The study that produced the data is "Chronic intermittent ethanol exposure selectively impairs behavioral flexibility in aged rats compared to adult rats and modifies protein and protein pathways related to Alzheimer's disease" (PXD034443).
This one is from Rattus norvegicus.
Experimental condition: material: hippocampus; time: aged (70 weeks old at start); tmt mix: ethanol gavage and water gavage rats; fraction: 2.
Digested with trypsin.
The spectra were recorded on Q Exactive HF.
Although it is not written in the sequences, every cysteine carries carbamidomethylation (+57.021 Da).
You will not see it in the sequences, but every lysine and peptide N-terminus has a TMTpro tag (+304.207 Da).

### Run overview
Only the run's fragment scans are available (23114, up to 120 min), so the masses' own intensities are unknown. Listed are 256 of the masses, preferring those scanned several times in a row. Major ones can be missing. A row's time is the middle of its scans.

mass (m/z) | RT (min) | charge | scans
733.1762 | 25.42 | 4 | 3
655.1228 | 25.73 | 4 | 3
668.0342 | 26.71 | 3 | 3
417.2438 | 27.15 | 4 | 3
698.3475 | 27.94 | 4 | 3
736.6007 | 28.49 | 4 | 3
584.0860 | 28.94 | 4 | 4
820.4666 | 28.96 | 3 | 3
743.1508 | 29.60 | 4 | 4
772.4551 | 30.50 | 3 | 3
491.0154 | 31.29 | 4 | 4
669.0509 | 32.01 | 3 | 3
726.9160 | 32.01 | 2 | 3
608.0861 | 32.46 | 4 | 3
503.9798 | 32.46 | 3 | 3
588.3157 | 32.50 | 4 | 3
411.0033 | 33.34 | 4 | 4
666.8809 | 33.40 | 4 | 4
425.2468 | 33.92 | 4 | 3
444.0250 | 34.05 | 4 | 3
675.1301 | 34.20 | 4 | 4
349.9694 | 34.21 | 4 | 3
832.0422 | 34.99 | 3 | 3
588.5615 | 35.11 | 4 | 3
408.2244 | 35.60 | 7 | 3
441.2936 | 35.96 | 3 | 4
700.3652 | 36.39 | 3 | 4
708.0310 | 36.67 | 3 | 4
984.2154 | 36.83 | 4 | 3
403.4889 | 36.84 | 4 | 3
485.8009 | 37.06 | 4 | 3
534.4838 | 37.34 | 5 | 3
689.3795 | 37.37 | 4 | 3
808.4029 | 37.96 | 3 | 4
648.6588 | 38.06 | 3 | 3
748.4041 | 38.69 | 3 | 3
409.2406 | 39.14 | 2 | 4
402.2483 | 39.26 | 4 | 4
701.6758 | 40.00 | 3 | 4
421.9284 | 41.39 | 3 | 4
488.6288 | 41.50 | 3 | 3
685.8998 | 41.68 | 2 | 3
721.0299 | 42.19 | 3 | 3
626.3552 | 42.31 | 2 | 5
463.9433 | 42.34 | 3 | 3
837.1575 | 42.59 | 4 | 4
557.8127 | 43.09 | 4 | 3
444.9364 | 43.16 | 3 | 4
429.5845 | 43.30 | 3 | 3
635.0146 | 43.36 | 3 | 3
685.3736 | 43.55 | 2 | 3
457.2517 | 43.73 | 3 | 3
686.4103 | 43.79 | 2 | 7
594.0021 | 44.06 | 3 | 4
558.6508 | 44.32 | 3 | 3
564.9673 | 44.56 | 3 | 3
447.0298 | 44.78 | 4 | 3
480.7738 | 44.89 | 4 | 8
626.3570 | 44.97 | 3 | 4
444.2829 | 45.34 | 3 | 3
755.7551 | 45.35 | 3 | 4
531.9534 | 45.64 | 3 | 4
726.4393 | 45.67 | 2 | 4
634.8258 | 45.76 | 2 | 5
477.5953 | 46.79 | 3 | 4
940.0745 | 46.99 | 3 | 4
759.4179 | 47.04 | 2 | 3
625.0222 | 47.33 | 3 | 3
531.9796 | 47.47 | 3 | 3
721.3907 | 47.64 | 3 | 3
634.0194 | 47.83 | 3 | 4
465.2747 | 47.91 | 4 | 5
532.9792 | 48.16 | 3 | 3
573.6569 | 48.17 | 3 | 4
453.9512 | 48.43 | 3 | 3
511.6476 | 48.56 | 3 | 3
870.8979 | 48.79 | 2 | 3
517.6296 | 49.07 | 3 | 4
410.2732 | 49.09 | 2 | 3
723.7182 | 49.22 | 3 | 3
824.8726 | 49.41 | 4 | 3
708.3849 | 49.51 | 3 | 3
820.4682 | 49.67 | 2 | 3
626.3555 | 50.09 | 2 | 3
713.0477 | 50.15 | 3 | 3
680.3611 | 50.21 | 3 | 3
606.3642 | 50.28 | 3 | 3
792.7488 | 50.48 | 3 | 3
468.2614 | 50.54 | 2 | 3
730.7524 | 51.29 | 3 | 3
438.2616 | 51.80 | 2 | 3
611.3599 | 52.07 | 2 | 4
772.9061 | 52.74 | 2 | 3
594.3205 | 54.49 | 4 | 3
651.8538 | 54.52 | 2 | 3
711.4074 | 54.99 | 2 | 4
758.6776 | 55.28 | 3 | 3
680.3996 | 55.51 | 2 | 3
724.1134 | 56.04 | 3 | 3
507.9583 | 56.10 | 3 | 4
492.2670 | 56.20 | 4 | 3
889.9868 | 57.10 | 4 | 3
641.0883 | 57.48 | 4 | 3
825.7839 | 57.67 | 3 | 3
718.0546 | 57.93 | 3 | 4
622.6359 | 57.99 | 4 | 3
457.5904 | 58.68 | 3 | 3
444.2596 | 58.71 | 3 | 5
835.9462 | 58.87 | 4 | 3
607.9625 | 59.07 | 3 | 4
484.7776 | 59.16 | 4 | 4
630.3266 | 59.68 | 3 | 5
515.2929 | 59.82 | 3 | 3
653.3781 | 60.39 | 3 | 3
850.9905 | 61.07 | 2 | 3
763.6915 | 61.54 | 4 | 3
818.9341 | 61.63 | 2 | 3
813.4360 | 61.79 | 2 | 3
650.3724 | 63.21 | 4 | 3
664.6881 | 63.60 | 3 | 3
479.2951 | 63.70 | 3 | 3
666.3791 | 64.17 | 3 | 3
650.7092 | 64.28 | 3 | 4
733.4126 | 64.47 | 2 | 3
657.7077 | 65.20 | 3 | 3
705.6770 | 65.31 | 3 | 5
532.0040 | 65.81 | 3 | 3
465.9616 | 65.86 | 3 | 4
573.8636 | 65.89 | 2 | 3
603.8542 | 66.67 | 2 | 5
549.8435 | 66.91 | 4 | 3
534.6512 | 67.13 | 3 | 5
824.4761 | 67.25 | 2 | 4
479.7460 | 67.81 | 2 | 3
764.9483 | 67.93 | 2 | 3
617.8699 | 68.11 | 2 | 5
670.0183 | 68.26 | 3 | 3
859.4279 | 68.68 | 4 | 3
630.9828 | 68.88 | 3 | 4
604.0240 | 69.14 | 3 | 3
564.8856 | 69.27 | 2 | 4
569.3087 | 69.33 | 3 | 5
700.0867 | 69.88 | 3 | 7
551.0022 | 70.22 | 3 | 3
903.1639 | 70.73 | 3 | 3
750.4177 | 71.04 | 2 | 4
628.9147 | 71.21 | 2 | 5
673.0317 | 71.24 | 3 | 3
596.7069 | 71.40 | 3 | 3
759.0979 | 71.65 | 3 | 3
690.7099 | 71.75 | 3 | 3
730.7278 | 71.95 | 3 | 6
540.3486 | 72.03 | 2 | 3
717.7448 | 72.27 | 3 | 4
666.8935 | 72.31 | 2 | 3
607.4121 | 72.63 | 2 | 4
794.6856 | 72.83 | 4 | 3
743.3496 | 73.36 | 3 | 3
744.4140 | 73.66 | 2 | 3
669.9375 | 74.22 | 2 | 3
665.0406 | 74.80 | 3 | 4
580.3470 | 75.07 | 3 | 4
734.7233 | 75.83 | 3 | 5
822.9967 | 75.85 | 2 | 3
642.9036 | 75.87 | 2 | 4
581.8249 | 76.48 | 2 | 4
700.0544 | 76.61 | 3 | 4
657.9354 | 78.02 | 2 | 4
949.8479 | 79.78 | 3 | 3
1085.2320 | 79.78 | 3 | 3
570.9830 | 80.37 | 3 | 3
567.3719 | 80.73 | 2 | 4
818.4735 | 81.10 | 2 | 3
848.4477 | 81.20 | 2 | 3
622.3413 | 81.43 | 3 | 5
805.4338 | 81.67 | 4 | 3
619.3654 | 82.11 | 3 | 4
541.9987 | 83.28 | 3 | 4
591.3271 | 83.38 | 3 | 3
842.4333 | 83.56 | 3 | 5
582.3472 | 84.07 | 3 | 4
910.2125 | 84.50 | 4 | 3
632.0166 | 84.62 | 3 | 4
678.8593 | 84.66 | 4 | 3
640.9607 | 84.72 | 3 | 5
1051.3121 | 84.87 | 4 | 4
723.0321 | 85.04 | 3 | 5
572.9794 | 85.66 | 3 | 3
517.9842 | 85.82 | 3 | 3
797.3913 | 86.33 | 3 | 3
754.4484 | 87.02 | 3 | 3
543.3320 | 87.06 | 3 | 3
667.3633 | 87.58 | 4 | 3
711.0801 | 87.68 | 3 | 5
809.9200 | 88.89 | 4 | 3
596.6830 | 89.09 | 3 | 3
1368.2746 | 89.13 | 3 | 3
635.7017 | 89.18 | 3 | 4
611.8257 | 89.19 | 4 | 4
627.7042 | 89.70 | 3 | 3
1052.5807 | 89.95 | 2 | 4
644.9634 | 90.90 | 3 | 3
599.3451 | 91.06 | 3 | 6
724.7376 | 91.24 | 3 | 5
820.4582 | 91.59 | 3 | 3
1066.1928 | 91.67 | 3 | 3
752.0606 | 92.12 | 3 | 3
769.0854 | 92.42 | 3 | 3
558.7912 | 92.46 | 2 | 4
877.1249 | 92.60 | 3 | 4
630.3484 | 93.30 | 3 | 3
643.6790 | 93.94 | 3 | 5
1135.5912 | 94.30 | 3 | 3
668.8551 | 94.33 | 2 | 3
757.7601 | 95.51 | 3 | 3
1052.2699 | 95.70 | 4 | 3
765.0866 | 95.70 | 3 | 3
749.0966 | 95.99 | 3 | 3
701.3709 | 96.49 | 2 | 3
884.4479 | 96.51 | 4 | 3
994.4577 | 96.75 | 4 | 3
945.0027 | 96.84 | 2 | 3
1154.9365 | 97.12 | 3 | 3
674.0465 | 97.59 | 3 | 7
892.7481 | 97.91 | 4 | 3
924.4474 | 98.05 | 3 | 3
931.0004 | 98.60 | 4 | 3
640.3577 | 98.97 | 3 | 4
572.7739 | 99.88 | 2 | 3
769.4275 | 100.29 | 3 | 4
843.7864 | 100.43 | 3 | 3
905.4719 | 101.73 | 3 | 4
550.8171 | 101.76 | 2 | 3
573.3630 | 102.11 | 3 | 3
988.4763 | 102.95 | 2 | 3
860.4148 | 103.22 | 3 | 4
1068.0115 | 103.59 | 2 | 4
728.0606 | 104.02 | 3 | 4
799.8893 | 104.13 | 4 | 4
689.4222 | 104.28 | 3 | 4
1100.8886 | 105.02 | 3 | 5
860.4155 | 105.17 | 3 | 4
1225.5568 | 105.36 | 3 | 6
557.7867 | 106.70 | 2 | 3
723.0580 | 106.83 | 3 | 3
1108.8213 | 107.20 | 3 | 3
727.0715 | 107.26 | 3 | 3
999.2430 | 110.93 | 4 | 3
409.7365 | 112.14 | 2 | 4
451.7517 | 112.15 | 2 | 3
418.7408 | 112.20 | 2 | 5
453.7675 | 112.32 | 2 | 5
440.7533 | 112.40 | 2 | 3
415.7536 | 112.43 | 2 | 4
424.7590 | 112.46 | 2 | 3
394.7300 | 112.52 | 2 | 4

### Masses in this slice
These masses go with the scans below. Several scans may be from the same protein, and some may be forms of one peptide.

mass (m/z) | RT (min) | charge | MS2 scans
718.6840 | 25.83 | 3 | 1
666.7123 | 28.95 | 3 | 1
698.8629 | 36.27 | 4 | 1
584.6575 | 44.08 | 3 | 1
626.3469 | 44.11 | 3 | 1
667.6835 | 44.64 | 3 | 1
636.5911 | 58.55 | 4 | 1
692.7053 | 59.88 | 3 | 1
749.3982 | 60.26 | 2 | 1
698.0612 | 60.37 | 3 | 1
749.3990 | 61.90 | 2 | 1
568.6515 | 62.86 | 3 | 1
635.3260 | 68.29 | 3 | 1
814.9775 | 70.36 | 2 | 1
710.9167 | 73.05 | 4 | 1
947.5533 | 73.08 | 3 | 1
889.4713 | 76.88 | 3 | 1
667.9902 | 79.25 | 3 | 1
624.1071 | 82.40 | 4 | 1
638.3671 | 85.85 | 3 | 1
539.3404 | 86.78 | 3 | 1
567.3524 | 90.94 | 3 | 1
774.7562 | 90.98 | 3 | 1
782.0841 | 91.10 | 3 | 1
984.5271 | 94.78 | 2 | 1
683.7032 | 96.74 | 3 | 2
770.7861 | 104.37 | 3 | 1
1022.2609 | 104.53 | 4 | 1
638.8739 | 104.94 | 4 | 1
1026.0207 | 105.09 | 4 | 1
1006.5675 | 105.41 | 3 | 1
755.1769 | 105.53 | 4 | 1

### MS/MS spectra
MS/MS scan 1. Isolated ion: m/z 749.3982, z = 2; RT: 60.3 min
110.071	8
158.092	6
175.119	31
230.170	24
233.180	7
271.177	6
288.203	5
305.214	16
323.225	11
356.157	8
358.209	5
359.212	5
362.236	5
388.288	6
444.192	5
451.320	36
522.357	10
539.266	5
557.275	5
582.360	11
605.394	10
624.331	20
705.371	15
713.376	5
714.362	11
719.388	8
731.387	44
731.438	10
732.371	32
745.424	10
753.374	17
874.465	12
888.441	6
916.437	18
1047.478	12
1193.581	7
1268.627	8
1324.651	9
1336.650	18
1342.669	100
Leading candidate: GFEDYMK 0.60; else GFDEYMK 0.35
Protein: Fatty acid-binding protein 5 (Fabp5, P55053), if the peptide is right
Peak identities for the first candidate: 451.320 -> y1, 582.360 -> y2, 745.424 -> y3, 362.236 -> b1, 753.374 -> b4, 916.437 -> b5, 1047.478 -> b6, 888.441 -> a5, 305.214 -> intact tag

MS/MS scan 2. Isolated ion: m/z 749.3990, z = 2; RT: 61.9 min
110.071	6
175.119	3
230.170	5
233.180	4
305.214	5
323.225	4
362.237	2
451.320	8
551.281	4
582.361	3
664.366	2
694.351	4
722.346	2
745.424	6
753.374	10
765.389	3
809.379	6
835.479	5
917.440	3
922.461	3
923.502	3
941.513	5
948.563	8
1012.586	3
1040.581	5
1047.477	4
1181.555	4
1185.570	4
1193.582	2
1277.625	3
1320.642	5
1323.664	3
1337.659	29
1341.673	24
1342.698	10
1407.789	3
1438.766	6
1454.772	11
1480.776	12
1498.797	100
Leading candidate: GFEDYMK 0.45; else something unlisted 0.55
Protein: Fatty acid-binding protein 5 (Fabp5, P55053), if the peptide is right
Peak identities: 451.320 -> y1, 582.361 -> y2, 745.424 -> y3, 362.237 -> b1, 753.374 -> b4, 1047.477 -> b6, 305.214 -> intact tag

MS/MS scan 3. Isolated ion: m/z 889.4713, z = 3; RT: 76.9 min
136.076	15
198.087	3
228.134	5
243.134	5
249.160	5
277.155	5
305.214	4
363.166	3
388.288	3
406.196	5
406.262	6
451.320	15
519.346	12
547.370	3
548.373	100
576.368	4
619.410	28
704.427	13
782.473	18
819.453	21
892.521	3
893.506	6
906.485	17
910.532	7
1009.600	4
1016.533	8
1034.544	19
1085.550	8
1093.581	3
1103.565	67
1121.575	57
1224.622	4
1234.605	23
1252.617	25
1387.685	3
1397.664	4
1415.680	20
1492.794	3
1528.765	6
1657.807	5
Leading candidate: TIGQDSQSMYLEVQYAPK 0.99
Protein: Neural cell adhesion molecule 1 (Ncam1, P13596)
Peak identities: 451.320 -> y1, 548.373 -> y2, 619.410 -> y3, 782.473 -> y4, 910.532 -> y5, 1009.600 -> y6, 406.262 -> b1, 519.346 -> b2, 576.368 -> b3, 704.427 -> b4, 819.453 -> b5, 906.485 -> b6, 1034.544 -> b7, 1121.575 -> b8, 1252.617 -> b9, 1415.680 -> b10, 1528.765 -> b11, 1657.807 -> b12, 893.506 -> y5-NH3, 1016.533 -> b7-H2O, 1103.565 -> b8-H2O, 1234.605 -> b9-H2O, 1397.664 -> b10-H2O, 1093.581 -> a8, 1224.622 -> a9, 1387.685 -> a10, 228.134 -> internal VQ, 243.134 -> internal LE, 249.160 -> internal YL-CO, 277.155 -> internal YL, 363.166 -> internal QYA, 406.196 -> internal YLE, 136.076 -> imm(Y), 305.214 -> intact tag

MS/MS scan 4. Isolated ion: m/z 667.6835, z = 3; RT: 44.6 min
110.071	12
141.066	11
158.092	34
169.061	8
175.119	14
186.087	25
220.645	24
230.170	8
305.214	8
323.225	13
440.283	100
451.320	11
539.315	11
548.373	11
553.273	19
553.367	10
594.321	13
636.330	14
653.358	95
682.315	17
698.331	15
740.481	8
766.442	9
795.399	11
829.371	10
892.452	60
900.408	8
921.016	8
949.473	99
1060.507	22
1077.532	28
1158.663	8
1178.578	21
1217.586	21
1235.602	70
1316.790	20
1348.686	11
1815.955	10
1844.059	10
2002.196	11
Leading candidate: NAYIGTQGPLENTYR 0.99
Protein: Tyrosine-protein phosphatase non-receptor type 9 (Ptpn9, Q641Z2)
Peak identities: 175.119 -> y1, 553.273 -> y4, 682.315 -> y5, 795.399 -> y6, 892.452 -> y7, 949.473 -> y8, 1077.532 -> y9, 1178.578 -> y10, 1235.602 -> y11, 1348.686 -> y12, 653.358 -> b3, 766.442 -> b4, 158.092 -> y1-NH3, 1060.507 -> y9-NH3, 1217.586 -> y11-H2O, 636.330 -> b3-NH3, 186.087 -> internal QG, 305.214 -> intact tag

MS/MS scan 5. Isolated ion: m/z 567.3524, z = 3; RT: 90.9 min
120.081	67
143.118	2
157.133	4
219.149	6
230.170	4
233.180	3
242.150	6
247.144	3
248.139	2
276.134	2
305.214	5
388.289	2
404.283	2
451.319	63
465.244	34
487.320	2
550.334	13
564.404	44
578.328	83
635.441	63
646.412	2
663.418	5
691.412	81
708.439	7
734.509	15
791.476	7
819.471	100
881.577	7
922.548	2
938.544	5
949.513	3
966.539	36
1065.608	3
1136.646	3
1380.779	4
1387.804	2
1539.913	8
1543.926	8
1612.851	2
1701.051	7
Leading candidate: CILQFVAIK 0.99
Protein: ADP-ribose pyrophosphatase, mitochondrial (Nudt9, Q5XIG0)
Peak identities: 451.319 -> y1, 564.404 -> y2, 635.441 -> y3, 734.509 -> y4, 881.577 -> y5, 465.244 -> b1, 578.328 -> b2, 691.412 -> b3, 819.471 -> b4, 966.539 -> b5, 1065.608 -> b6, 1136.646 -> b7, 949.513 -> b5-NH3, 550.334 -> a2, 663.418 -> a3, 791.476 -> a4, 938.544 -> a5, 219.149 -> internal FV-CO, 242.150 -> internal LQ, 247.144 -> internal FV, 248.139 -> internal QF-CO, 276.134 -> internal QF, 120.081 -> imm(F), 305.214 -> intact tag

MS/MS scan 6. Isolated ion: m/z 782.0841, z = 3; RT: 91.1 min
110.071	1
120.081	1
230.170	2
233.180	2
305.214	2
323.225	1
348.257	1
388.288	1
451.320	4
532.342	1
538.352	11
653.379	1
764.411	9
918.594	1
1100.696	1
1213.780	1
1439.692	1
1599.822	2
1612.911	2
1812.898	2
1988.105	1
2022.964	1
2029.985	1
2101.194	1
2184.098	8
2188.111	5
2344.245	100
Leading candidate: NLPIYSEEIVDMYK plus a sodium ion in place of a proton (+21.982 Da), site not determined 0.40; else something unlisted 0.60
Protein: Myosin-9 (Myh9, Q62812), if the peptide is right
Peak identities: 451.320 -> y1, 1439.692 -> y9, 1812.898 -> y12, 532.342 -> b2, 1599.822 -> b11, 2344.245 -> prec, 305.214 -> intact tag

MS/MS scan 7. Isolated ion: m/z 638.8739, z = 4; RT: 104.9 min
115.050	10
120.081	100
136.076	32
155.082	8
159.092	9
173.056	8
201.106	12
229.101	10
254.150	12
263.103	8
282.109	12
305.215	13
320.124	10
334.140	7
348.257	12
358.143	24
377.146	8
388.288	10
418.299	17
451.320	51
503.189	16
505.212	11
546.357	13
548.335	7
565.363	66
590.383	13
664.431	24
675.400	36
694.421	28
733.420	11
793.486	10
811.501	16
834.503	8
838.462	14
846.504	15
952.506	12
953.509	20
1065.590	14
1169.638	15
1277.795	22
Leading candidate: LQEYNIPGVIQSLVGWK 0.99
Protein: Phosphatidate cytidylyltransferase 2 (Cds2, Q91XU8)
Peak identities: 451.320 -> y1, 694.421 -> y3, 793.486 -> y4, 418.299 -> b1, 546.357 -> b2, 675.400 -> b3, 838.462 -> b4, 952.506 -> b5, 1065.590 -> b6, 254.150 -> internal PGV, 136.076 -> imm(Y), 159.092 -> imm(W), 305.215 -> intact tag

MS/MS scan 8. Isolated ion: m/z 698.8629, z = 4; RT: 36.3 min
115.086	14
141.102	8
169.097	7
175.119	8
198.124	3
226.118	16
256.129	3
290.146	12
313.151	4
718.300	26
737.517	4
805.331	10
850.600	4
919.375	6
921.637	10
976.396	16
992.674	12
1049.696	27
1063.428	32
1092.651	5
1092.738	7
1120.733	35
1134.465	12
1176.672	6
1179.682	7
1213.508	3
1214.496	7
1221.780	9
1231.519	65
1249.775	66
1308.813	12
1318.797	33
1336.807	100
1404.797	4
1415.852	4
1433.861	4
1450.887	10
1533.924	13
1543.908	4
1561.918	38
Leading candidate: KLAAGAESPQPASGNSPSEDDR 0.99
Protein: Protein kinase C epsilon type (Prkce, P09216)
Peak identities: 175.119 -> y1, 290.146 -> y2, 718.300 -> y6, 805.331 -> y7, 919.375 -> y8, 976.396 -> y9, 1063.428 -> y10, 1134.465 -> y11, 1231.519 -> y12, 737.517 -> b1, 850.600 -> b2, 921.637 -> b3, 992.674 -> b4, 1049.696 -> b5, 1120.733 -> b6, 1249.775 -> b7, 1336.807 -> b8, 1433.861 -> b9, 1561.918 -> b10, 1213.508 -> y12-H2O, 1214.496 -> y12-NH3, 1318.797 -> b8-H2O, 1415.852 -> b9-H2O, 1543.908 -> b10-H2O, 1092.738 -> a6, 1221.780 -> a7, 1308.813 -> a8, 1533.924 -> a10, 141.102 -> internal PA-CO, 169.097 -> internal PA, 198.124 -> internal PQ-CO, 226.118 -> internal PQ, 256.129 -> internal PAS, 313.151 -> internal SPQ

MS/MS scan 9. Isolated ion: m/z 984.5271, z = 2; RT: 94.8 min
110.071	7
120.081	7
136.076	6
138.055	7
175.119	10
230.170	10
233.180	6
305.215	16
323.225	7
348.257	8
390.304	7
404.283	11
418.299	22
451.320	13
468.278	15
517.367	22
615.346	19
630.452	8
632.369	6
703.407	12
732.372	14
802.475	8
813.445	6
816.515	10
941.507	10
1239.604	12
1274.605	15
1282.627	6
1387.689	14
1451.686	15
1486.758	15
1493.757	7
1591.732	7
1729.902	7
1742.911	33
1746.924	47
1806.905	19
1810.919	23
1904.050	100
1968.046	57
Leading candidate: LVLGELQDELMTM(ox)R 0.45; else LVLGELQDELM(ox)TMR 0.40
Protein: Ecotropic viral integration site 5-like (Evi5l, A0A0G2K1A4)
Peak identities for the first candidate: 175.119 -> y1, 1451.686 -> y12, 418.299 -> b1, 517.367 -> b2, 630.452 -> b3, 816.515 -> b5, 732.372 -> y6-CH4SO, 1274.605 -> y11-CH4SO, 1387.689 -> y12-CH4SO, 1486.758 -> y13-CH4SO, 390.304 -> a1, 1968.046 -> prec, 305.215 -> intact tag

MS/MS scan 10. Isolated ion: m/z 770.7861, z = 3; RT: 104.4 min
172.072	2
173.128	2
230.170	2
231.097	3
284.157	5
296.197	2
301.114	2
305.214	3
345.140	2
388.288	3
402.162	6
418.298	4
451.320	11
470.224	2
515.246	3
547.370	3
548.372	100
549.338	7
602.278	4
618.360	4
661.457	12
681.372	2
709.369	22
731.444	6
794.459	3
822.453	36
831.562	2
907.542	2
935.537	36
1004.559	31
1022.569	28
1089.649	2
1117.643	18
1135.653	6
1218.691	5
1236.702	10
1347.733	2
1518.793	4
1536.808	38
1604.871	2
Leading candidate: LMCLLSITENGLIPK 0.99
Protein: Vacuolar protein sorting-associated protein 33B (Vps33b, Q63616)
Peak identities: 451.320 -> y1, 548.372 -> y2, 661.457 -> y3, 831.562 -> y5, 418.298 -> b1, 549.338 -> b2, 709.369 -> b3, 822.453 -> b4, 935.537 -> b5, 1022.569 -> b6, 1135.653 -> b7, 1236.702 -> b8, 1536.808 -> b11, 1004.559 -> b6-H2O, 1117.643 -> b7-H2O, 1218.691 -> b8-H2O, 1347.733 -> b9-H2O, 1518.793 -> b11-H2O, 681.372 -> a3, 794.459 -> a4, 907.542 -> a5, 172.072 -> internal NG, 231.097 -> internal TE, 301.114 -> internal ENG, 345.140 -> internal TEN, 402.162 -> internal TENG, 305.214 -> intact tag

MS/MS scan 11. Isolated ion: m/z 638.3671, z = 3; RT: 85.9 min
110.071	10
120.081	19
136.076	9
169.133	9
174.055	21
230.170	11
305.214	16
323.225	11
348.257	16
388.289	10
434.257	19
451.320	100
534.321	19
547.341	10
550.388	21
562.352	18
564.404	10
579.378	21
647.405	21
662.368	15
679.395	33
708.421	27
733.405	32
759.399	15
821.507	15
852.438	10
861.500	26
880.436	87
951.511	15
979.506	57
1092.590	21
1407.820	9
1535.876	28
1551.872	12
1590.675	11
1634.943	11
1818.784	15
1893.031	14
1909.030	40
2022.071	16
Leading candidate: EIDW(diox)VLLEQK 0.90
Protein: Protein kinase C epsilon type (Prkce, P09216)
Peak identities: 451.320 -> y1, 579.378 -> y2, 708.421 -> y3, 821.507 -> y4, 434.257 -> b1, 547.341 -> b2, 662.368 -> b3, 880.436 -> b4, 979.506 -> b5, 1092.590 -> b6, 562.352 -> y2-NH3, 852.438 -> a4, 951.511 -> a5, 305.214 -> intact tag

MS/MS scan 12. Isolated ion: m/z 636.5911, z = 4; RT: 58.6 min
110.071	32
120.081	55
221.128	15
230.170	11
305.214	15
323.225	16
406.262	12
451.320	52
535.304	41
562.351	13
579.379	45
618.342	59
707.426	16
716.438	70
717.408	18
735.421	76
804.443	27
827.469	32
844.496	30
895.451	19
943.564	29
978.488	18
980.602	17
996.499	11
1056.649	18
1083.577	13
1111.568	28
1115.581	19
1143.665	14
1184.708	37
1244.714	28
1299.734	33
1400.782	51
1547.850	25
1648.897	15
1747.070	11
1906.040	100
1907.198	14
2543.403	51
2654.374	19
Leading candidate: TETVCTFTDGALVQHQK 0.99
Protein: Fatty acid-binding protein 5 (Fabp5, P55053)
Peak identities: 451.320 -> y1, 579.379 -> y2, 716.438 -> y3, 844.496 -> y4, 943.564 -> y5, 1056.649 -> y6, 1184.708 -> y8, 1299.734 -> y9, 1400.782 -> y10, 1547.850 -> y11, 1648.897 -> y12, 406.262 -> b1, 535.304 -> b2, 735.421 -> b4, 895.451 -> b5, 996.499 -> b6, 562.351 -> y2-NH3, 827.469 -> y4-NH3, 618.342 -> b3-H2O, 717.408 -> b4-H2O, 978.488 -> b6-H2O, 707.426 -> a4, 110.071 -> imm(H), 120.081 -> imm(F), 305.214 -> intact tag

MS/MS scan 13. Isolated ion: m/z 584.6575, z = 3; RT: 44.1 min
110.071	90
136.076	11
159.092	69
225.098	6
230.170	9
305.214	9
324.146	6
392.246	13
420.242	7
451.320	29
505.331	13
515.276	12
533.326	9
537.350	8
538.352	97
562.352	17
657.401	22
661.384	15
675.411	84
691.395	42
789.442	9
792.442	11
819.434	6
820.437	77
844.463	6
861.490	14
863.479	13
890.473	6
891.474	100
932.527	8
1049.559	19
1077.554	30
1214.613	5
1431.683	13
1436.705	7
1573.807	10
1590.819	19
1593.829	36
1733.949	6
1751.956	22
Leading candidate: SLGEEAWHSK 0.99
Protein: Neural cell adhesion molecule 1 (Ncam1, P13596)
Peak identities: 451.320 -> y1, 538.352 -> y2, 675.411 -> y3, 861.490 -> y4, 932.527 -> y5, 392.246 -> b1, 505.331 -> b2, 562.352 -> b3, 691.395 -> b4, 820.437 -> b5, 891.474 -> b6, 1077.554 -> b7, 1214.613 -> b8, 657.401 -> y3-H2O, 844.463 -> y4-NH3, 792.442 -> a5, 863.479 -> a6, 1049.559 -> a7, 1751.956 -> prec, 225.098 -> internal HS, 324.146 -> internal WH, 110.071 -> imm(H), 159.092 -> imm(W), 305.214 -> intact tag

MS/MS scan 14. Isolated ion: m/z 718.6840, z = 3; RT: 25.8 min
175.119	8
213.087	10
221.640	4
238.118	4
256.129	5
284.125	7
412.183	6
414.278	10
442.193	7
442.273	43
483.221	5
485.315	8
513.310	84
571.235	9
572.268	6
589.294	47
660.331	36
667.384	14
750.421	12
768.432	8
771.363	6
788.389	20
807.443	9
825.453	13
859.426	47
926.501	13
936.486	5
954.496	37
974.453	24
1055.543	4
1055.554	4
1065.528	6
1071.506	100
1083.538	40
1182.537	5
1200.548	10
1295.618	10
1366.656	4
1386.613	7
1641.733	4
Leading candidate: HAPGTGEEPDAQAPTSER 0.99
Protein: Immunoglobulin superfamily containing leucine-rich repeat protein 2 (Islr2, M0R4G0)
Peak identities: 175.119 -> y1, 589.294 -> y5, 660.331 -> y6, 788.389 -> y7, 859.426 -> y8, 974.453 -> y9, 1071.506 -> y10, 1200.548 -> y11, 1386.613 -> y13, 1641.733 -> y16, 442.273 -> b1, 221.640 -> b1^2, 513.310 -> b2, 667.384 -> b4, 768.432 -> b5, 825.453 -> b6, 954.496 -> b7, 1083.538 -> b8, 1295.618 -> b10, 1366.656 -> b11, 572.268 -> y5-NH3, 771.363 -> y7-NH3, 1182.537 -> y11-H2O, 750.421 -> b5-H2O, 807.443 -> b6-H2O, 936.486 -> b7-H2O, 1065.528 -> b8-H2O, 414.278 -> a1, 485.315 -> a2, 926.501 -> a7, 1055.543 -> a8, 213.087 -> internal PD, 238.118 -> internal PGT-H2O, 256.129 -> internal PGT, 284.125 -> internal PDA, 412.183 -> internal PDAQ, 442.193 -> internal PGTGE, 483.221 -> internal PDAQA, 571.235 -> internal PGTGEE

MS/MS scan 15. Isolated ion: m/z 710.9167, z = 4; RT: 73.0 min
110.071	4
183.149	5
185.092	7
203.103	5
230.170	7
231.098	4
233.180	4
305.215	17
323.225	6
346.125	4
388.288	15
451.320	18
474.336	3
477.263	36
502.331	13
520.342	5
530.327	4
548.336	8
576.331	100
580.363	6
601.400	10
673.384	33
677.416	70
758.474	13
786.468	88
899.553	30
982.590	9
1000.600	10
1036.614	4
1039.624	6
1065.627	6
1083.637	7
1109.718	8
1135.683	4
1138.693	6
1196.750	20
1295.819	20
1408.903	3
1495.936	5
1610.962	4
Leading candidate: GDVPILTTEDSIVSKPEK 0.99
Protein: Metaxin (Mtx3, A0ABK0LPS2)
Peak identities: 451.320 -> y1, 580.363 -> y2, 677.416 -> y3, 1109.718 -> y4, 1196.750 -> y5, 1295.819 -> y6, 1408.903 -> y7, 1495.936 -> y8, 1610.962 -> y9, 477.263 -> b2, 576.331 -> b3, 673.384 -> b4, 786.468 -> b5, 899.553 -> b6, 1000.600 -> b7, 982.590 -> b7-H2O, 1083.637 -> b8-H2O, 548.336 -> a3, 758.474 -> a5, 185.092 -> internal TT-H2O, 203.103 -> internal TT, 231.098 -> internal TE, 346.125 -> internal TED, 502.331 -> internal SK-H2O, 520.342 -> internal SK, 305.215 -> intact tag

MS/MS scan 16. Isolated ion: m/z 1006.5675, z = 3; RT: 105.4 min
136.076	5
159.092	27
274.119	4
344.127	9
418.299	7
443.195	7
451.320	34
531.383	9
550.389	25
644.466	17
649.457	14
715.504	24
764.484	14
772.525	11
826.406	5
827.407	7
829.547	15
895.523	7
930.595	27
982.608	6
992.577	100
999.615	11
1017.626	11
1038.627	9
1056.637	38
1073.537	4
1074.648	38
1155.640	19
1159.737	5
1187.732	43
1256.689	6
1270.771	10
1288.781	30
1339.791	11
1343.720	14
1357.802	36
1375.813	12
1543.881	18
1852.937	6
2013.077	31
Leading candidate: LLLAGGTSGITSWLSTYPMDVVK 0.99
Protein: Mitochondrial basic amino acids transporter (Slc25a29, Q5HZE0)
Peak identities: 451.320 -> y1, 550.389 -> y2, 649.457 -> y3, 764.484 -> y4, 895.523 -> y5, 992.577 -> y6, 1155.640 -> y7, 1256.689 -> y8, 1343.720 -> y9, 418.299 -> b1, 531.383 -> b2, 644.466 -> b3, 715.504 -> b4, 772.525 -> b5, 829.547 -> b6, 930.595 -> b7, 1017.626 -> b8, 1074.648 -> b9, 1187.732 -> b10, 1288.781 -> b11, 1375.813 -> b12, 999.615 -> b8-H2O, 1056.637 -> b9-H2O, 1270.771 -> b11-H2O, 1357.802 -> b12-H2O, 1543.881 -> b13-H2O, 1159.737 -> a10, 274.119 -> internal SW, 344.127 -> internal PMD, 443.195 -> internal PMDV, 136.076 -> imm(Y), 159.092 -> imm(W)

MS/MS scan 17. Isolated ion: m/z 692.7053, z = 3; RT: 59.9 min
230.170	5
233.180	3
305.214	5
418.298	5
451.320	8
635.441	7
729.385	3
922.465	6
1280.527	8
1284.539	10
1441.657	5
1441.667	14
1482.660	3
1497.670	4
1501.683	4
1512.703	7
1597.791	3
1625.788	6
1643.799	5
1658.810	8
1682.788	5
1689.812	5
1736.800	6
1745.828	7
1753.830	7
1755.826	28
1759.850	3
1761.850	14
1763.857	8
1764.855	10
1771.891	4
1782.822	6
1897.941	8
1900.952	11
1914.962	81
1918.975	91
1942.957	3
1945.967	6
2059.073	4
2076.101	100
Leading candidate: LGCVAAQNGEDAIK plus a sodium ion in place of a proton (+21.982 Da), site not determined 0.25; else something unlisted 0.75
Protein: Protein kinase C epsilon type (Prkce, P09216), if the peptide is right
Peak identities: 451.320 -> y1, 635.441 -> y3, 1658.810 -> y13, 418.298 -> b1, 1441.667 -> b11, 1512.703 -> b12, 1625.788 -> b13, 1597.791 -> a13, 2076.101 -> prec, 305.214 -> intact tag

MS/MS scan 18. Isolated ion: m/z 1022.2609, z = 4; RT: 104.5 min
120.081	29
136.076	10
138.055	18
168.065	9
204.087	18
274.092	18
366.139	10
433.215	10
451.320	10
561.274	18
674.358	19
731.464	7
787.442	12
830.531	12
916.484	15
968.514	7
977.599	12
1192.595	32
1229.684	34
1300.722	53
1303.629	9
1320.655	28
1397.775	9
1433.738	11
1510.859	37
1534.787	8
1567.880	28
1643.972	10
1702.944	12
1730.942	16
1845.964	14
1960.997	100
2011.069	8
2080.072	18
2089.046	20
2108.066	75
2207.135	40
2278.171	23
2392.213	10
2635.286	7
Leading candidate: IELAVFHDAPIGYDDFVANCTIQFEELLQNGSR 0.99
Protein: Protein kinase C epsilon type (Prkce, P09216)
Peak identities: 433.215 -> y4, 561.274 -> y5, 674.358 -> y6, 787.442 -> y7, 916.484 -> y8, 1192.595 -> y10, 1320.655 -> y11, 1433.738 -> y12, 1534.787 -> y13, 731.464 -> b4, 830.531 -> b5, 977.599 -> b6, 1229.684 -> b8, 1300.722 -> b9, 1397.775 -> b10, 1510.859 -> b11, 1567.880 -> b12, 1730.942 -> b13, 1845.964 -> b14, 1960.997 -> b15, 2108.066 -> b16, 2207.135 -> b17, 2278.171 -> b18, 2392.213 -> b19, 1303.629 -> y11-NH3, 2635.286 -> b21-H2O, 1702.944 -> a13, 2080.072 -> a16, 120.081 -> imm(F), 136.076 -> imm(Y)

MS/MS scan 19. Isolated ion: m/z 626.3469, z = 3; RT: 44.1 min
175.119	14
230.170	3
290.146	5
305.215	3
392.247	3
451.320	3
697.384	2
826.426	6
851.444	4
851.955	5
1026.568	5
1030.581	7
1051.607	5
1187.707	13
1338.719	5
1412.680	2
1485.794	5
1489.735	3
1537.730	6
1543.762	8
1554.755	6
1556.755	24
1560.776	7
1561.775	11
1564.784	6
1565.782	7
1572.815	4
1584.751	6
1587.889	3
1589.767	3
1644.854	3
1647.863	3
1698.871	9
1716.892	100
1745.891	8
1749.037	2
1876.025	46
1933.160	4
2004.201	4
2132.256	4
Leading candidate: SFGTELSKEDR 0.90
Protein: V-type proton ATPase subunit (Atp6v0d1, Q5M7T6)
Peak identities: 175.119 -> y1, 290.146 -> y2, 1051.607 -> y6, 1338.719 -> y9, 1485.794 -> y10, 392.247 -> b1, 697.384 -> b4, 826.426 -> b5, 1587.889 -> b9, 851.955 -> b10^2, 305.215 -> intact tag

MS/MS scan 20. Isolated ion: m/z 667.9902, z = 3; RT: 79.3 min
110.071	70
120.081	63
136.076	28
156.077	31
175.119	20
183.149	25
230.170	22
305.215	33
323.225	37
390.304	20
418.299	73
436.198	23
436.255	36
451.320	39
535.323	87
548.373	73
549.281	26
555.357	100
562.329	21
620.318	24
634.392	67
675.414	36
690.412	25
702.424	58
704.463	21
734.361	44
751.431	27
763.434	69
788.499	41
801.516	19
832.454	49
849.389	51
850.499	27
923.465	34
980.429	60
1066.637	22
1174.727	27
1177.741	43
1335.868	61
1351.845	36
Leading candidate: MVVECVMN(deam)NAICTR 0.98
Protein: Fatty acid-binding protein 5 (Fabp5, P55053)
Peak identities: 175.119 -> y1, 436.198 -> y3, 549.281 -> y4, 620.318 -> y5, 734.361 -> y6, 849.389 -> y7, 980.429 -> y8, 436.255 -> b1, 535.323 -> b2, 634.392 -> b3, 763.434 -> b4, 923.465 -> b5, 305.215 -> intact tag

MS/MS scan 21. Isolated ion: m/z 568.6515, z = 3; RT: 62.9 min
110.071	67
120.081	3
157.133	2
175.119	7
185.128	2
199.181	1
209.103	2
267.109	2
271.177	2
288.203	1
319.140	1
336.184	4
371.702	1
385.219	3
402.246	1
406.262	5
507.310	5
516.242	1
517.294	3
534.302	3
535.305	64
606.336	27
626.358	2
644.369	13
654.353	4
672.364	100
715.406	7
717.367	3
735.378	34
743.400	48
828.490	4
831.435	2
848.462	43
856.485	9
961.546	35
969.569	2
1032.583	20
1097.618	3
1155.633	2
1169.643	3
Leading candidate: TEHALLEGFNIR 0.99
Protein: Vacuolar protein sorting-associated protein 33B (Vps33b, Q63616)
Peak identities: 175.119 -> y1, 288.203 -> y2, 402.246 -> y3, 606.336 -> y5, 735.378 -> y6, 848.462 -> y7, 961.546 -> y8, 1032.583 -> y9, 1169.643 -> y10, 406.262 -> b1, 535.305 -> b2, 672.364 -> b3, 743.400 -> b4, 856.485 -> b5, 969.569 -> b6, 1155.633 -> b8, 271.177 -> y2-NH3, 385.219 -> y3-NH3, 717.367 -> y6-H2O, 831.435 -> y7-NH3, 517.294 -> b2-H2O, 654.353 -> b3-H2O, 507.310 -> a2, 644.369 -> a3, 715.406 -> a4, 828.490 -> a5, 157.133 -> internal AL-CO, 185.128 -> internal AL, 209.103 -> internal HA, 267.109 -> internal EH, 319.140 -> internal GFN, 110.071 -> imm(H), 120.081 -> imm(F)

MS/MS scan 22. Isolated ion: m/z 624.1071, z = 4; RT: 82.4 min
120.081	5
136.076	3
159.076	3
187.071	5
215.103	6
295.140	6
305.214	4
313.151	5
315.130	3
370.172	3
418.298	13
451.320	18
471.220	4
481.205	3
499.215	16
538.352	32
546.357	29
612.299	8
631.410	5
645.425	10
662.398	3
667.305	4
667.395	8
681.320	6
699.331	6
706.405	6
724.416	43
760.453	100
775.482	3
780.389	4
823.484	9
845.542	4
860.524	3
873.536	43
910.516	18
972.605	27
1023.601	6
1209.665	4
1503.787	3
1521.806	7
Leading candidate: LQVDIVPSQGEISVGESK 0.99
Protein: Neural cell adhesion molecule 1 (Ncam1, P13596)
Peak identities: 451.320 -> y1, 538.352 -> y2, 667.395 -> y3, 724.416 -> y4, 823.484 -> y5, 910.516 -> y6, 1023.601 -> y7, 1209.665 -> y9, 1521.806 -> y12, 418.298 -> b1, 546.357 -> b2, 645.425 -> b3, 760.453 -> b4, 873.536 -> b5, 972.605 -> b6, 706.405 -> y4-H2O, 1503.787 -> y12-H2O, 845.542 -> a5, 159.076 -> internal GE-CO, 187.071 -> internal GE, 215.103 -> internal VD, 295.140 -> internal PSQ-H2O, 313.151 -> internal PSQ, 315.130 -> internal QGE, 370.172 -> internal PSQG, 499.215 -> internal PSQGE, 612.299 -> internal PSQGEI, 305.214 -> intact tag

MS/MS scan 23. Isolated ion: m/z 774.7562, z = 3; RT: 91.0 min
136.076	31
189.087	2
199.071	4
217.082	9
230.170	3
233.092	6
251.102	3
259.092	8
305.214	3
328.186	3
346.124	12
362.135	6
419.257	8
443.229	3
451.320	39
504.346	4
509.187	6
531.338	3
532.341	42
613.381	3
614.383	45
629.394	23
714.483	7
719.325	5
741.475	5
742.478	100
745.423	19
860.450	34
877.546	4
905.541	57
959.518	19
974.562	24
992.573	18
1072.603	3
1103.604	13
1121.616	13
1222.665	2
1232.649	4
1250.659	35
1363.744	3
Leading candidate: NLPIYSEEIVDMYK 0.99
Protein: Myosin-9 (Myh9, Q62812)
Peak identities: 451.320 -> y1, 614.383 -> y2, 745.423 -> y3, 860.450 -> y4, 959.518 -> y5, 1072.603 -> y6, 419.257 -> b1, 532.341 -> b2, 629.394 -> b3, 742.478 -> b4, 905.541 -> b5, 992.573 -> b6, 1121.616 -> b7, 1250.659 -> b8, 1363.744 -> b9, 974.562 -> b6-H2O, 1103.604 -> b7-H2O, 1232.649 -> b8-H2O, 504.346 -> a2, 714.483 -> a4, 877.546 -> a5, 1222.665 -> a8, 189.087 -> internal SE-CO, 199.071 -> internal SE-H2O, 217.082 -> internal SE, 233.092 -> internal YS-H2O, 251.102 -> internal YS, 259.092 -> internal EE, 328.186 -> internal IVD, 346.124 -> internal SEE, 509.187 -> internal YSEE, 719.325 -> internal PIYSEE, 136.076 -> imm(Y), 305.214 -> intact tag

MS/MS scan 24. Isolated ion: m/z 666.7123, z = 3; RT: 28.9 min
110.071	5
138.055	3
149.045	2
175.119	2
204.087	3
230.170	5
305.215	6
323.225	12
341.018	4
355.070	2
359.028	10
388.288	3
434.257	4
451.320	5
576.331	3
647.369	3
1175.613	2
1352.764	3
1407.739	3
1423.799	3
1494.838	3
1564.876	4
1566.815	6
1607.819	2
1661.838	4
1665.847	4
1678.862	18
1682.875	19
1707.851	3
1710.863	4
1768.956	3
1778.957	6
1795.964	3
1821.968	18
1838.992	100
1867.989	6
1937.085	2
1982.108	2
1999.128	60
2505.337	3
Leading candidate: EAAASNTNTLNRK 0.90
Protein: Voltage-dependent calcium channel gamma-8 subunit (Cacng8, Q8VHW5)
Peak identities: 451.320 -> y1, 1564.876 -> y12, 434.257 -> b1, 576.331 -> b3, 647.369 -> b4, 305.215 -> intact tag

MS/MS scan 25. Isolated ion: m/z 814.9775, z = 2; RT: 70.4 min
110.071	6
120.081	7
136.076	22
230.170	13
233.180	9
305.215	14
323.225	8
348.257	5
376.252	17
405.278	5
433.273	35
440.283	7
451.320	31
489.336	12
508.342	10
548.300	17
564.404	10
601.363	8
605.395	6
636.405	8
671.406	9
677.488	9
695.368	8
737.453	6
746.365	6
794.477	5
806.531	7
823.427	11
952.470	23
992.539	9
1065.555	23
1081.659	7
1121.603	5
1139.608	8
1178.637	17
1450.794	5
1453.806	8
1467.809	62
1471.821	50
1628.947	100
Leading candidate: QDFQELIK 0.99
Protein: Vacuolar protein sorting-associated protein 33B (Vps33b, Q63616)
Peak identities: 451.320 -> y1, 564.404 -> y2, 677.488 -> y3, 806.531 -> y4, 1081.659 -> y6, 433.273 -> b1, 548.300 -> b2, 695.368 -> b3, 823.427 -> b4, 952.470 -> b5, 1065.555 -> b6, 1178.637 -> b7, 405.278 -> a1, 1628.947 -> prec, 120.081 -> imm(F), 305.215 -> intact tag

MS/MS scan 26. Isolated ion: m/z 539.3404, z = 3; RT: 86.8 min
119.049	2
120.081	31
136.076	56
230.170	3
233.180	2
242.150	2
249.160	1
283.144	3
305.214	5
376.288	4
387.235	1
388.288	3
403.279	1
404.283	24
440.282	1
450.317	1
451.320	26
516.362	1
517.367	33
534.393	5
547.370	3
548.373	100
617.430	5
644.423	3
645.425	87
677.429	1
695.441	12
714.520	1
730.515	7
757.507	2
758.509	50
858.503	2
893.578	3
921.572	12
Leading candidate: VIQIYFPK 0.99
Protein: Mitochondrial ribosomal protein S22 (Mrps22, Q0D2L2)
Peak identities: 451.320 -> y1, 548.373 -> y2, 695.441 -> y3, 858.503 -> y4, 404.283 -> b1, 517.367 -> b2, 645.425 -> b3, 758.509 -> b4, 921.572 -> b5, 677.429 -> y3-H2O, 376.288 -> a1, 617.430 -> a3, 730.515 -> a4, 893.578 -> a5, 242.150 -> internal IQ, 120.081 -> imm(F), 136.076 -> imm(Y), 305.214 -> intact tag

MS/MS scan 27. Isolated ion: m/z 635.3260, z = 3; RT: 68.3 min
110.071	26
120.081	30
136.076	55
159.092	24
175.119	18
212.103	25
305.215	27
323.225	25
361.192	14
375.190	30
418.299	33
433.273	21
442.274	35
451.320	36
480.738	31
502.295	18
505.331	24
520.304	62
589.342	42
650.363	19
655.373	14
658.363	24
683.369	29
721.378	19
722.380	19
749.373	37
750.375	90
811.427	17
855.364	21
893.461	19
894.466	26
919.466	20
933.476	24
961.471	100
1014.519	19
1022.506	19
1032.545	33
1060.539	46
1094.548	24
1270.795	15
Leading candidate: QSYQAEGWQVFTR 0.99
Protein: Mitochondrial basic amino acids transporter (Slc25a29, Q5HZE0)
Peak identities: 175.119 -> y1, 650.363 -> y5, 893.461 -> y7, 1022.506 -> y8, 433.273 -> b1, 520.304 -> b2, 683.369 -> b3, 811.427 -> b4, 502.295 -> b2-H2O, 655.373 -> a3, 120.081 -> imm(F), 136.076 -> imm(Y), 159.092 -> imm(W), 305.215 -> intact tag

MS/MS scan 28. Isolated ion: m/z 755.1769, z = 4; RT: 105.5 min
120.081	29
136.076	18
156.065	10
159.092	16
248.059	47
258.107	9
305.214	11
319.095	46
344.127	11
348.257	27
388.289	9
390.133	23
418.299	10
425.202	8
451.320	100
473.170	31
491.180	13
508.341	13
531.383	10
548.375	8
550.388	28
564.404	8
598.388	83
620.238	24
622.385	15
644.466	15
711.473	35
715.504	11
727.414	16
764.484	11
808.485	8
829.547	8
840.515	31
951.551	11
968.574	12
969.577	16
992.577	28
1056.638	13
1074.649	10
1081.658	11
The same neutral mass as scan 16, in a different charge state and at about the same time. Shared peaks include that scan's b3, b4, b6, b9, y1, y2, y4 and y6.
Leading candidate: LLLAGGTSGITSWLSTYPMDVVK 0.90
Protein: Mitochondrial basic amino acids transporter (Slc25a29, Q5HZE0)
Peak identities: 451.320 -> y1, 550.388 -> y2, 764.484 -> y4, 992.577 -> y6, 418.299 -> b1, 531.383 -> b2, 644.466 -> b3, 715.504 -> b4, 829.547 -> b6, 1074.649 -> b9, 1056.638 -> b9-H2O, 344.127 -> internal PMD, 136.076 -> imm(Y), 159.092 -> imm(W), 305.214 -> intact tag

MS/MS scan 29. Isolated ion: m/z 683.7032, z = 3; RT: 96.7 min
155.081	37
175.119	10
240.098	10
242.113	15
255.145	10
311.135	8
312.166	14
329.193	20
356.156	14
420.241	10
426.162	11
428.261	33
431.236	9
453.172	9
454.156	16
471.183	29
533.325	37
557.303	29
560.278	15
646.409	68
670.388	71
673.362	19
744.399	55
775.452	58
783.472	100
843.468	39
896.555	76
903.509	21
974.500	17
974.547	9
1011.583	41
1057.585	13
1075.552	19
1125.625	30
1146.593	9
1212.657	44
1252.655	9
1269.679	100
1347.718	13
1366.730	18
Leading candidate: DLIEQATMVALEQAGR 0.99
Protein: ubiquitinyl hydrolase 1 (Otud7a, A0ABK0LYK0)
Peak identities: 175.119 -> y1, 431.236 -> y4, 560.278 -> y5, 673.362 -> y6, 744.399 -> y7, 843.468 -> y8, 974.500 -> y9, 1075.552 -> y10, 1146.593 -> y11, 420.241 -> b1, 533.325 -> b2, 646.409 -> b3, 775.452 -> b4, 903.509 -> b5, 974.547 -> b6, 1057.585 -> b7-H2O

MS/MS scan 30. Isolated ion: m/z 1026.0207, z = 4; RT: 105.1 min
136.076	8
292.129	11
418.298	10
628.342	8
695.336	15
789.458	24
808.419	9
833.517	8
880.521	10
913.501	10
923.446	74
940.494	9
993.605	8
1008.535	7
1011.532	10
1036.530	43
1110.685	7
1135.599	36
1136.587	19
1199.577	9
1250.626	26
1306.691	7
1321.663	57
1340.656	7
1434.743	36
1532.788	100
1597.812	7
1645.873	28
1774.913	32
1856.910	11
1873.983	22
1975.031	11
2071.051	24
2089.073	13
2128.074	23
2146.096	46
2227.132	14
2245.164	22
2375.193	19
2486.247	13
Leading candidate: NEM(ox)LDIVDAIYQMVGNTVELPEEENTPEKR 0.99
Protein: Neuronal calcium sensor 1 (Ncs1, P62168)
Peak identities: 833.517 -> y4, 1306.691 -> y8, 1532.788 -> y10, 1645.873 -> y11, 1774.913 -> y12, 1873.983 -> y13, 1975.031 -> y14, 2089.073 -> y15, 2146.096 -> y16, 2245.164 -> y17, 695.336 -> b3, 808.419 -> b4, 923.446 -> b5, 1036.530 -> b6, 1135.599 -> b7, 1250.626 -> b8, 1321.663 -> b9, 1434.743 -> b10, 1597.812 -> b11, 1856.910 -> b13, 2071.051 -> y15-H2O, 2128.074 -> y16-H2O, 2486.247 -> y19-H2O, 1008.535 -> a6, 292.129 -> internal YQ, 136.076 -> imm(Y)

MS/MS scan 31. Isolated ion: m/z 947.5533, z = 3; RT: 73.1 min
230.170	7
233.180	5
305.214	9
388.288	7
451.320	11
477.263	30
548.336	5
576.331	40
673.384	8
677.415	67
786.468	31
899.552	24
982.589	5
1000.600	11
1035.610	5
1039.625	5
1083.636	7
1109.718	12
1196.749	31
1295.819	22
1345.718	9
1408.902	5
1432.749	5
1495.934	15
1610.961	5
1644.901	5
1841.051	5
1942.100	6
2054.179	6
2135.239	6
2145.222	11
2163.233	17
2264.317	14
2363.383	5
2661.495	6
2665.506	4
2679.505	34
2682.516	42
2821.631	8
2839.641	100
The same neutral mass as scan 15, at another charge and at about the same time. Shared peaks include scan 15's y1, y3, y4, y5, y6, y7, y8 and y9.
Leading candidate: GDVPILTTEDSIVSKPEK 0.99
Protein: Metaxin (Mtx3, A0ABK0LPS2)
Peak identities: 451.320 -> y1, 677.415 -> y3, 1109.718 -> y4, 1196.749 -> y5, 1295.819 -> y6, 1408.902 -> y7, 1495.934 -> y8, 1610.961 -> y9, 1841.051 -> y11, 1942.100 -> y12, 477.263 -> b2, 576.331 -> b3, 673.384 -> b4, 786.468 -> b5, 899.552 -> b6, 1000.600 -> b7, 1345.718 -> b10, 1432.749 -> b11, 1644.901 -> b13, 982.589 -> b7-H2O, 1083.636 -> b8-H2O, 548.336 -> a3, 305.214 -> intact tag

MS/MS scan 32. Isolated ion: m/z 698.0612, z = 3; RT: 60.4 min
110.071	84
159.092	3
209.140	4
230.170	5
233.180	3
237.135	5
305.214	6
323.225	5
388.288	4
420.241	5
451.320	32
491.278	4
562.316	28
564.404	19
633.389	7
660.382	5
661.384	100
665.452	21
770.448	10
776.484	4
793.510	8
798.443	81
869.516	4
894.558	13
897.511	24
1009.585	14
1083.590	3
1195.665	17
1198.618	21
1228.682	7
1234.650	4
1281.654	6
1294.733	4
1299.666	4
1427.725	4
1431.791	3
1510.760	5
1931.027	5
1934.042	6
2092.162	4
Leading candidate: DAAVHVWDTQTLK 0.99
Protein: EMAP like 6 (Eml6, A0ABK0LRF1)
Peak identities: 451.320 -> y1, 564.404 -> y2, 665.452 -> y3, 793.510 -> y4, 894.558 -> y5, 1009.585 -> y6, 1195.665 -> y7, 1294.733 -> y8, 1431.791 -> y9, 420.241 -> b1, 491.278 -> b2, 562.316 -> b3, 661.384 -> b4, 798.443 -> b5, 897.511 -> b6, 1083.590 -> b7, 1198.618 -> b8, 1299.666 -> b9, 1427.725 -> b10, 776.484 -> y4-NH3, 1281.654 -> b9-H2O, 1510.760 -> b11-H2O, 633.389 -> a4, 770.448 -> a5, 869.516 -> a6, 2092.162 -> prec, 209.140 -> internal VH-CO, 237.135 -> internal VH, 110.071 -> imm(H), 159.092 -> imm(W), 305.214 -> intact tag

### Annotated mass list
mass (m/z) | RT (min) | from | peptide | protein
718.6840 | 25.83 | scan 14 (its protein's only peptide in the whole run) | HAPGTGEEPDAQAPTSER | Islr2 (rests on one peptide)
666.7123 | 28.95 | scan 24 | EAAASNTNTLNRK | Cacng8
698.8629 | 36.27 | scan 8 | KLAAGAESPQPASGNSPSEDDR | Prkce
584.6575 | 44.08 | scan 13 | SLGEEAWHSK | Ncam1
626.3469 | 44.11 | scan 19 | SFGTELSKEDR | Atp6v0d1
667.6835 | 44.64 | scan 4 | NAYIGTQGPLENTYR | Ptpn9
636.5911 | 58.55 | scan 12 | TETVCTFTDGALVQHQK | Fabp5
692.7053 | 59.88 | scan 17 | LGCVAAQNGEDAIK plus a sodium ion in place of a proton (+21.982 Da), site not determined (only a guess) | Prkce, if the peptide is right
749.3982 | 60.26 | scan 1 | GFEDYMK (uncertain) | Fabp5, if the peptide is right
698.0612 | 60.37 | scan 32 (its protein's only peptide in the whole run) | DAAVHVWDTQTLK | Eml6 (rests on one peptide)
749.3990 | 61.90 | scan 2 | GFEDYMK (only a guess) | Fabp5, if the peptide is right
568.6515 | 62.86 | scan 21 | TEHALLEGFNIR | Vps33b
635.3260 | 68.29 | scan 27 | QSYQAEGWQVFTR | Slc25a29
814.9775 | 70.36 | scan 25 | QDFQELIK | Vps33b
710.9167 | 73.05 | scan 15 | GDVPILTTEDSIVSKPEK | Mtx3
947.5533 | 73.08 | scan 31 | GDVPILTTEDSIVSKPEK | Mtx3
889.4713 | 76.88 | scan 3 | TIGQDSQSMYLEVQYAPK | Ncam1
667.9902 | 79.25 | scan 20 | MVVECVMN(deam)NAICTR | Fabp5
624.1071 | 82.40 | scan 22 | LQVDIVPSQGEISVGESK | Ncam1
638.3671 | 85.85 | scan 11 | EIDW(diox)VLLEQK | Prkce
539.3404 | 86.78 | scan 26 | VIQIYFPK | Mrps22
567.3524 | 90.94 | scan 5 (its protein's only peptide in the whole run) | CILQFVAIK | Nudt9 (rests on one peptide)
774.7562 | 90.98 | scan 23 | NLPIYSEEIVDMYK | Myh9
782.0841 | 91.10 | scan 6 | NLPIYSEEIVDMYK plus a sodium ion in place of a proton (+21.982 Da), site not determined (only a guess) | Myh9, if the peptide is right
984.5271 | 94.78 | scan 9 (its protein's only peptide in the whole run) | LVLGELQDELMTM(ox)R (site uncertain) | Evi5l (rests on one peptide)
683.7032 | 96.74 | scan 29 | DLIEQATMVALEQAGR | Otud7a
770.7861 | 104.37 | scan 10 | LMCLLSITENGLIPK | Vps33b
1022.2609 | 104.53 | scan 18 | IELAVFHDAPIGYDDFVANCTIQFEELLQNGSR | Prkce
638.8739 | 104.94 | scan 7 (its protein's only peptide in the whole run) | LQEYNIPGVIQSLVGWK | Cds2 (rests on one peptide)
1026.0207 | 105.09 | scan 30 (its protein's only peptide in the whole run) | NEM(ox)LDIVDAIYQMVGNTVELPEEENTPEKR | Ncs1 (rests on one peptide)
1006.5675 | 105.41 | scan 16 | LLLAGGTSGITSWLSTYPMDVVK | Slc25a29
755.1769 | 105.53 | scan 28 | LLLAGGTSGITSWLSTYPMDVVK | Slc25a29

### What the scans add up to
- Scans 3, 13 and 22: 3 peptides of Neural cell adhesion molecule 1 (Ncam1, P13596). These scans cover residues 20-37, 401-418 and 550-559 of its 858 residues.
- Scans 8, 11 and 18: 3 peptides of Protein kinase C epsilon type (Prkce, P09216). These scans cover residues 79-111, 322-343 and 670-679 of its 737 residues. Scan 17 may belong here too.
- Scans 10, 21 and 25: 3 peptides of Vacuolar protein sorting-associated protein 33B (Vps33b, Q63616). These scans cover residues 358-377 and 399-413 of its 617 residues.
- Scans 12 and 20: 2 peptides of Fatty acid-binding protein 5 (Fabp5, P55053). These scans cover residues 83-99 and 116-129 of its 135 residues. Scans 1 and 2 may belong here too.
- Scans 16, 27 and 28: 2 peptides of Mitochondrial basic amino acids transporter (Slc25a29, Q5HZE0). These scans cover residues 192-214 and 237-249 of its 306 residues.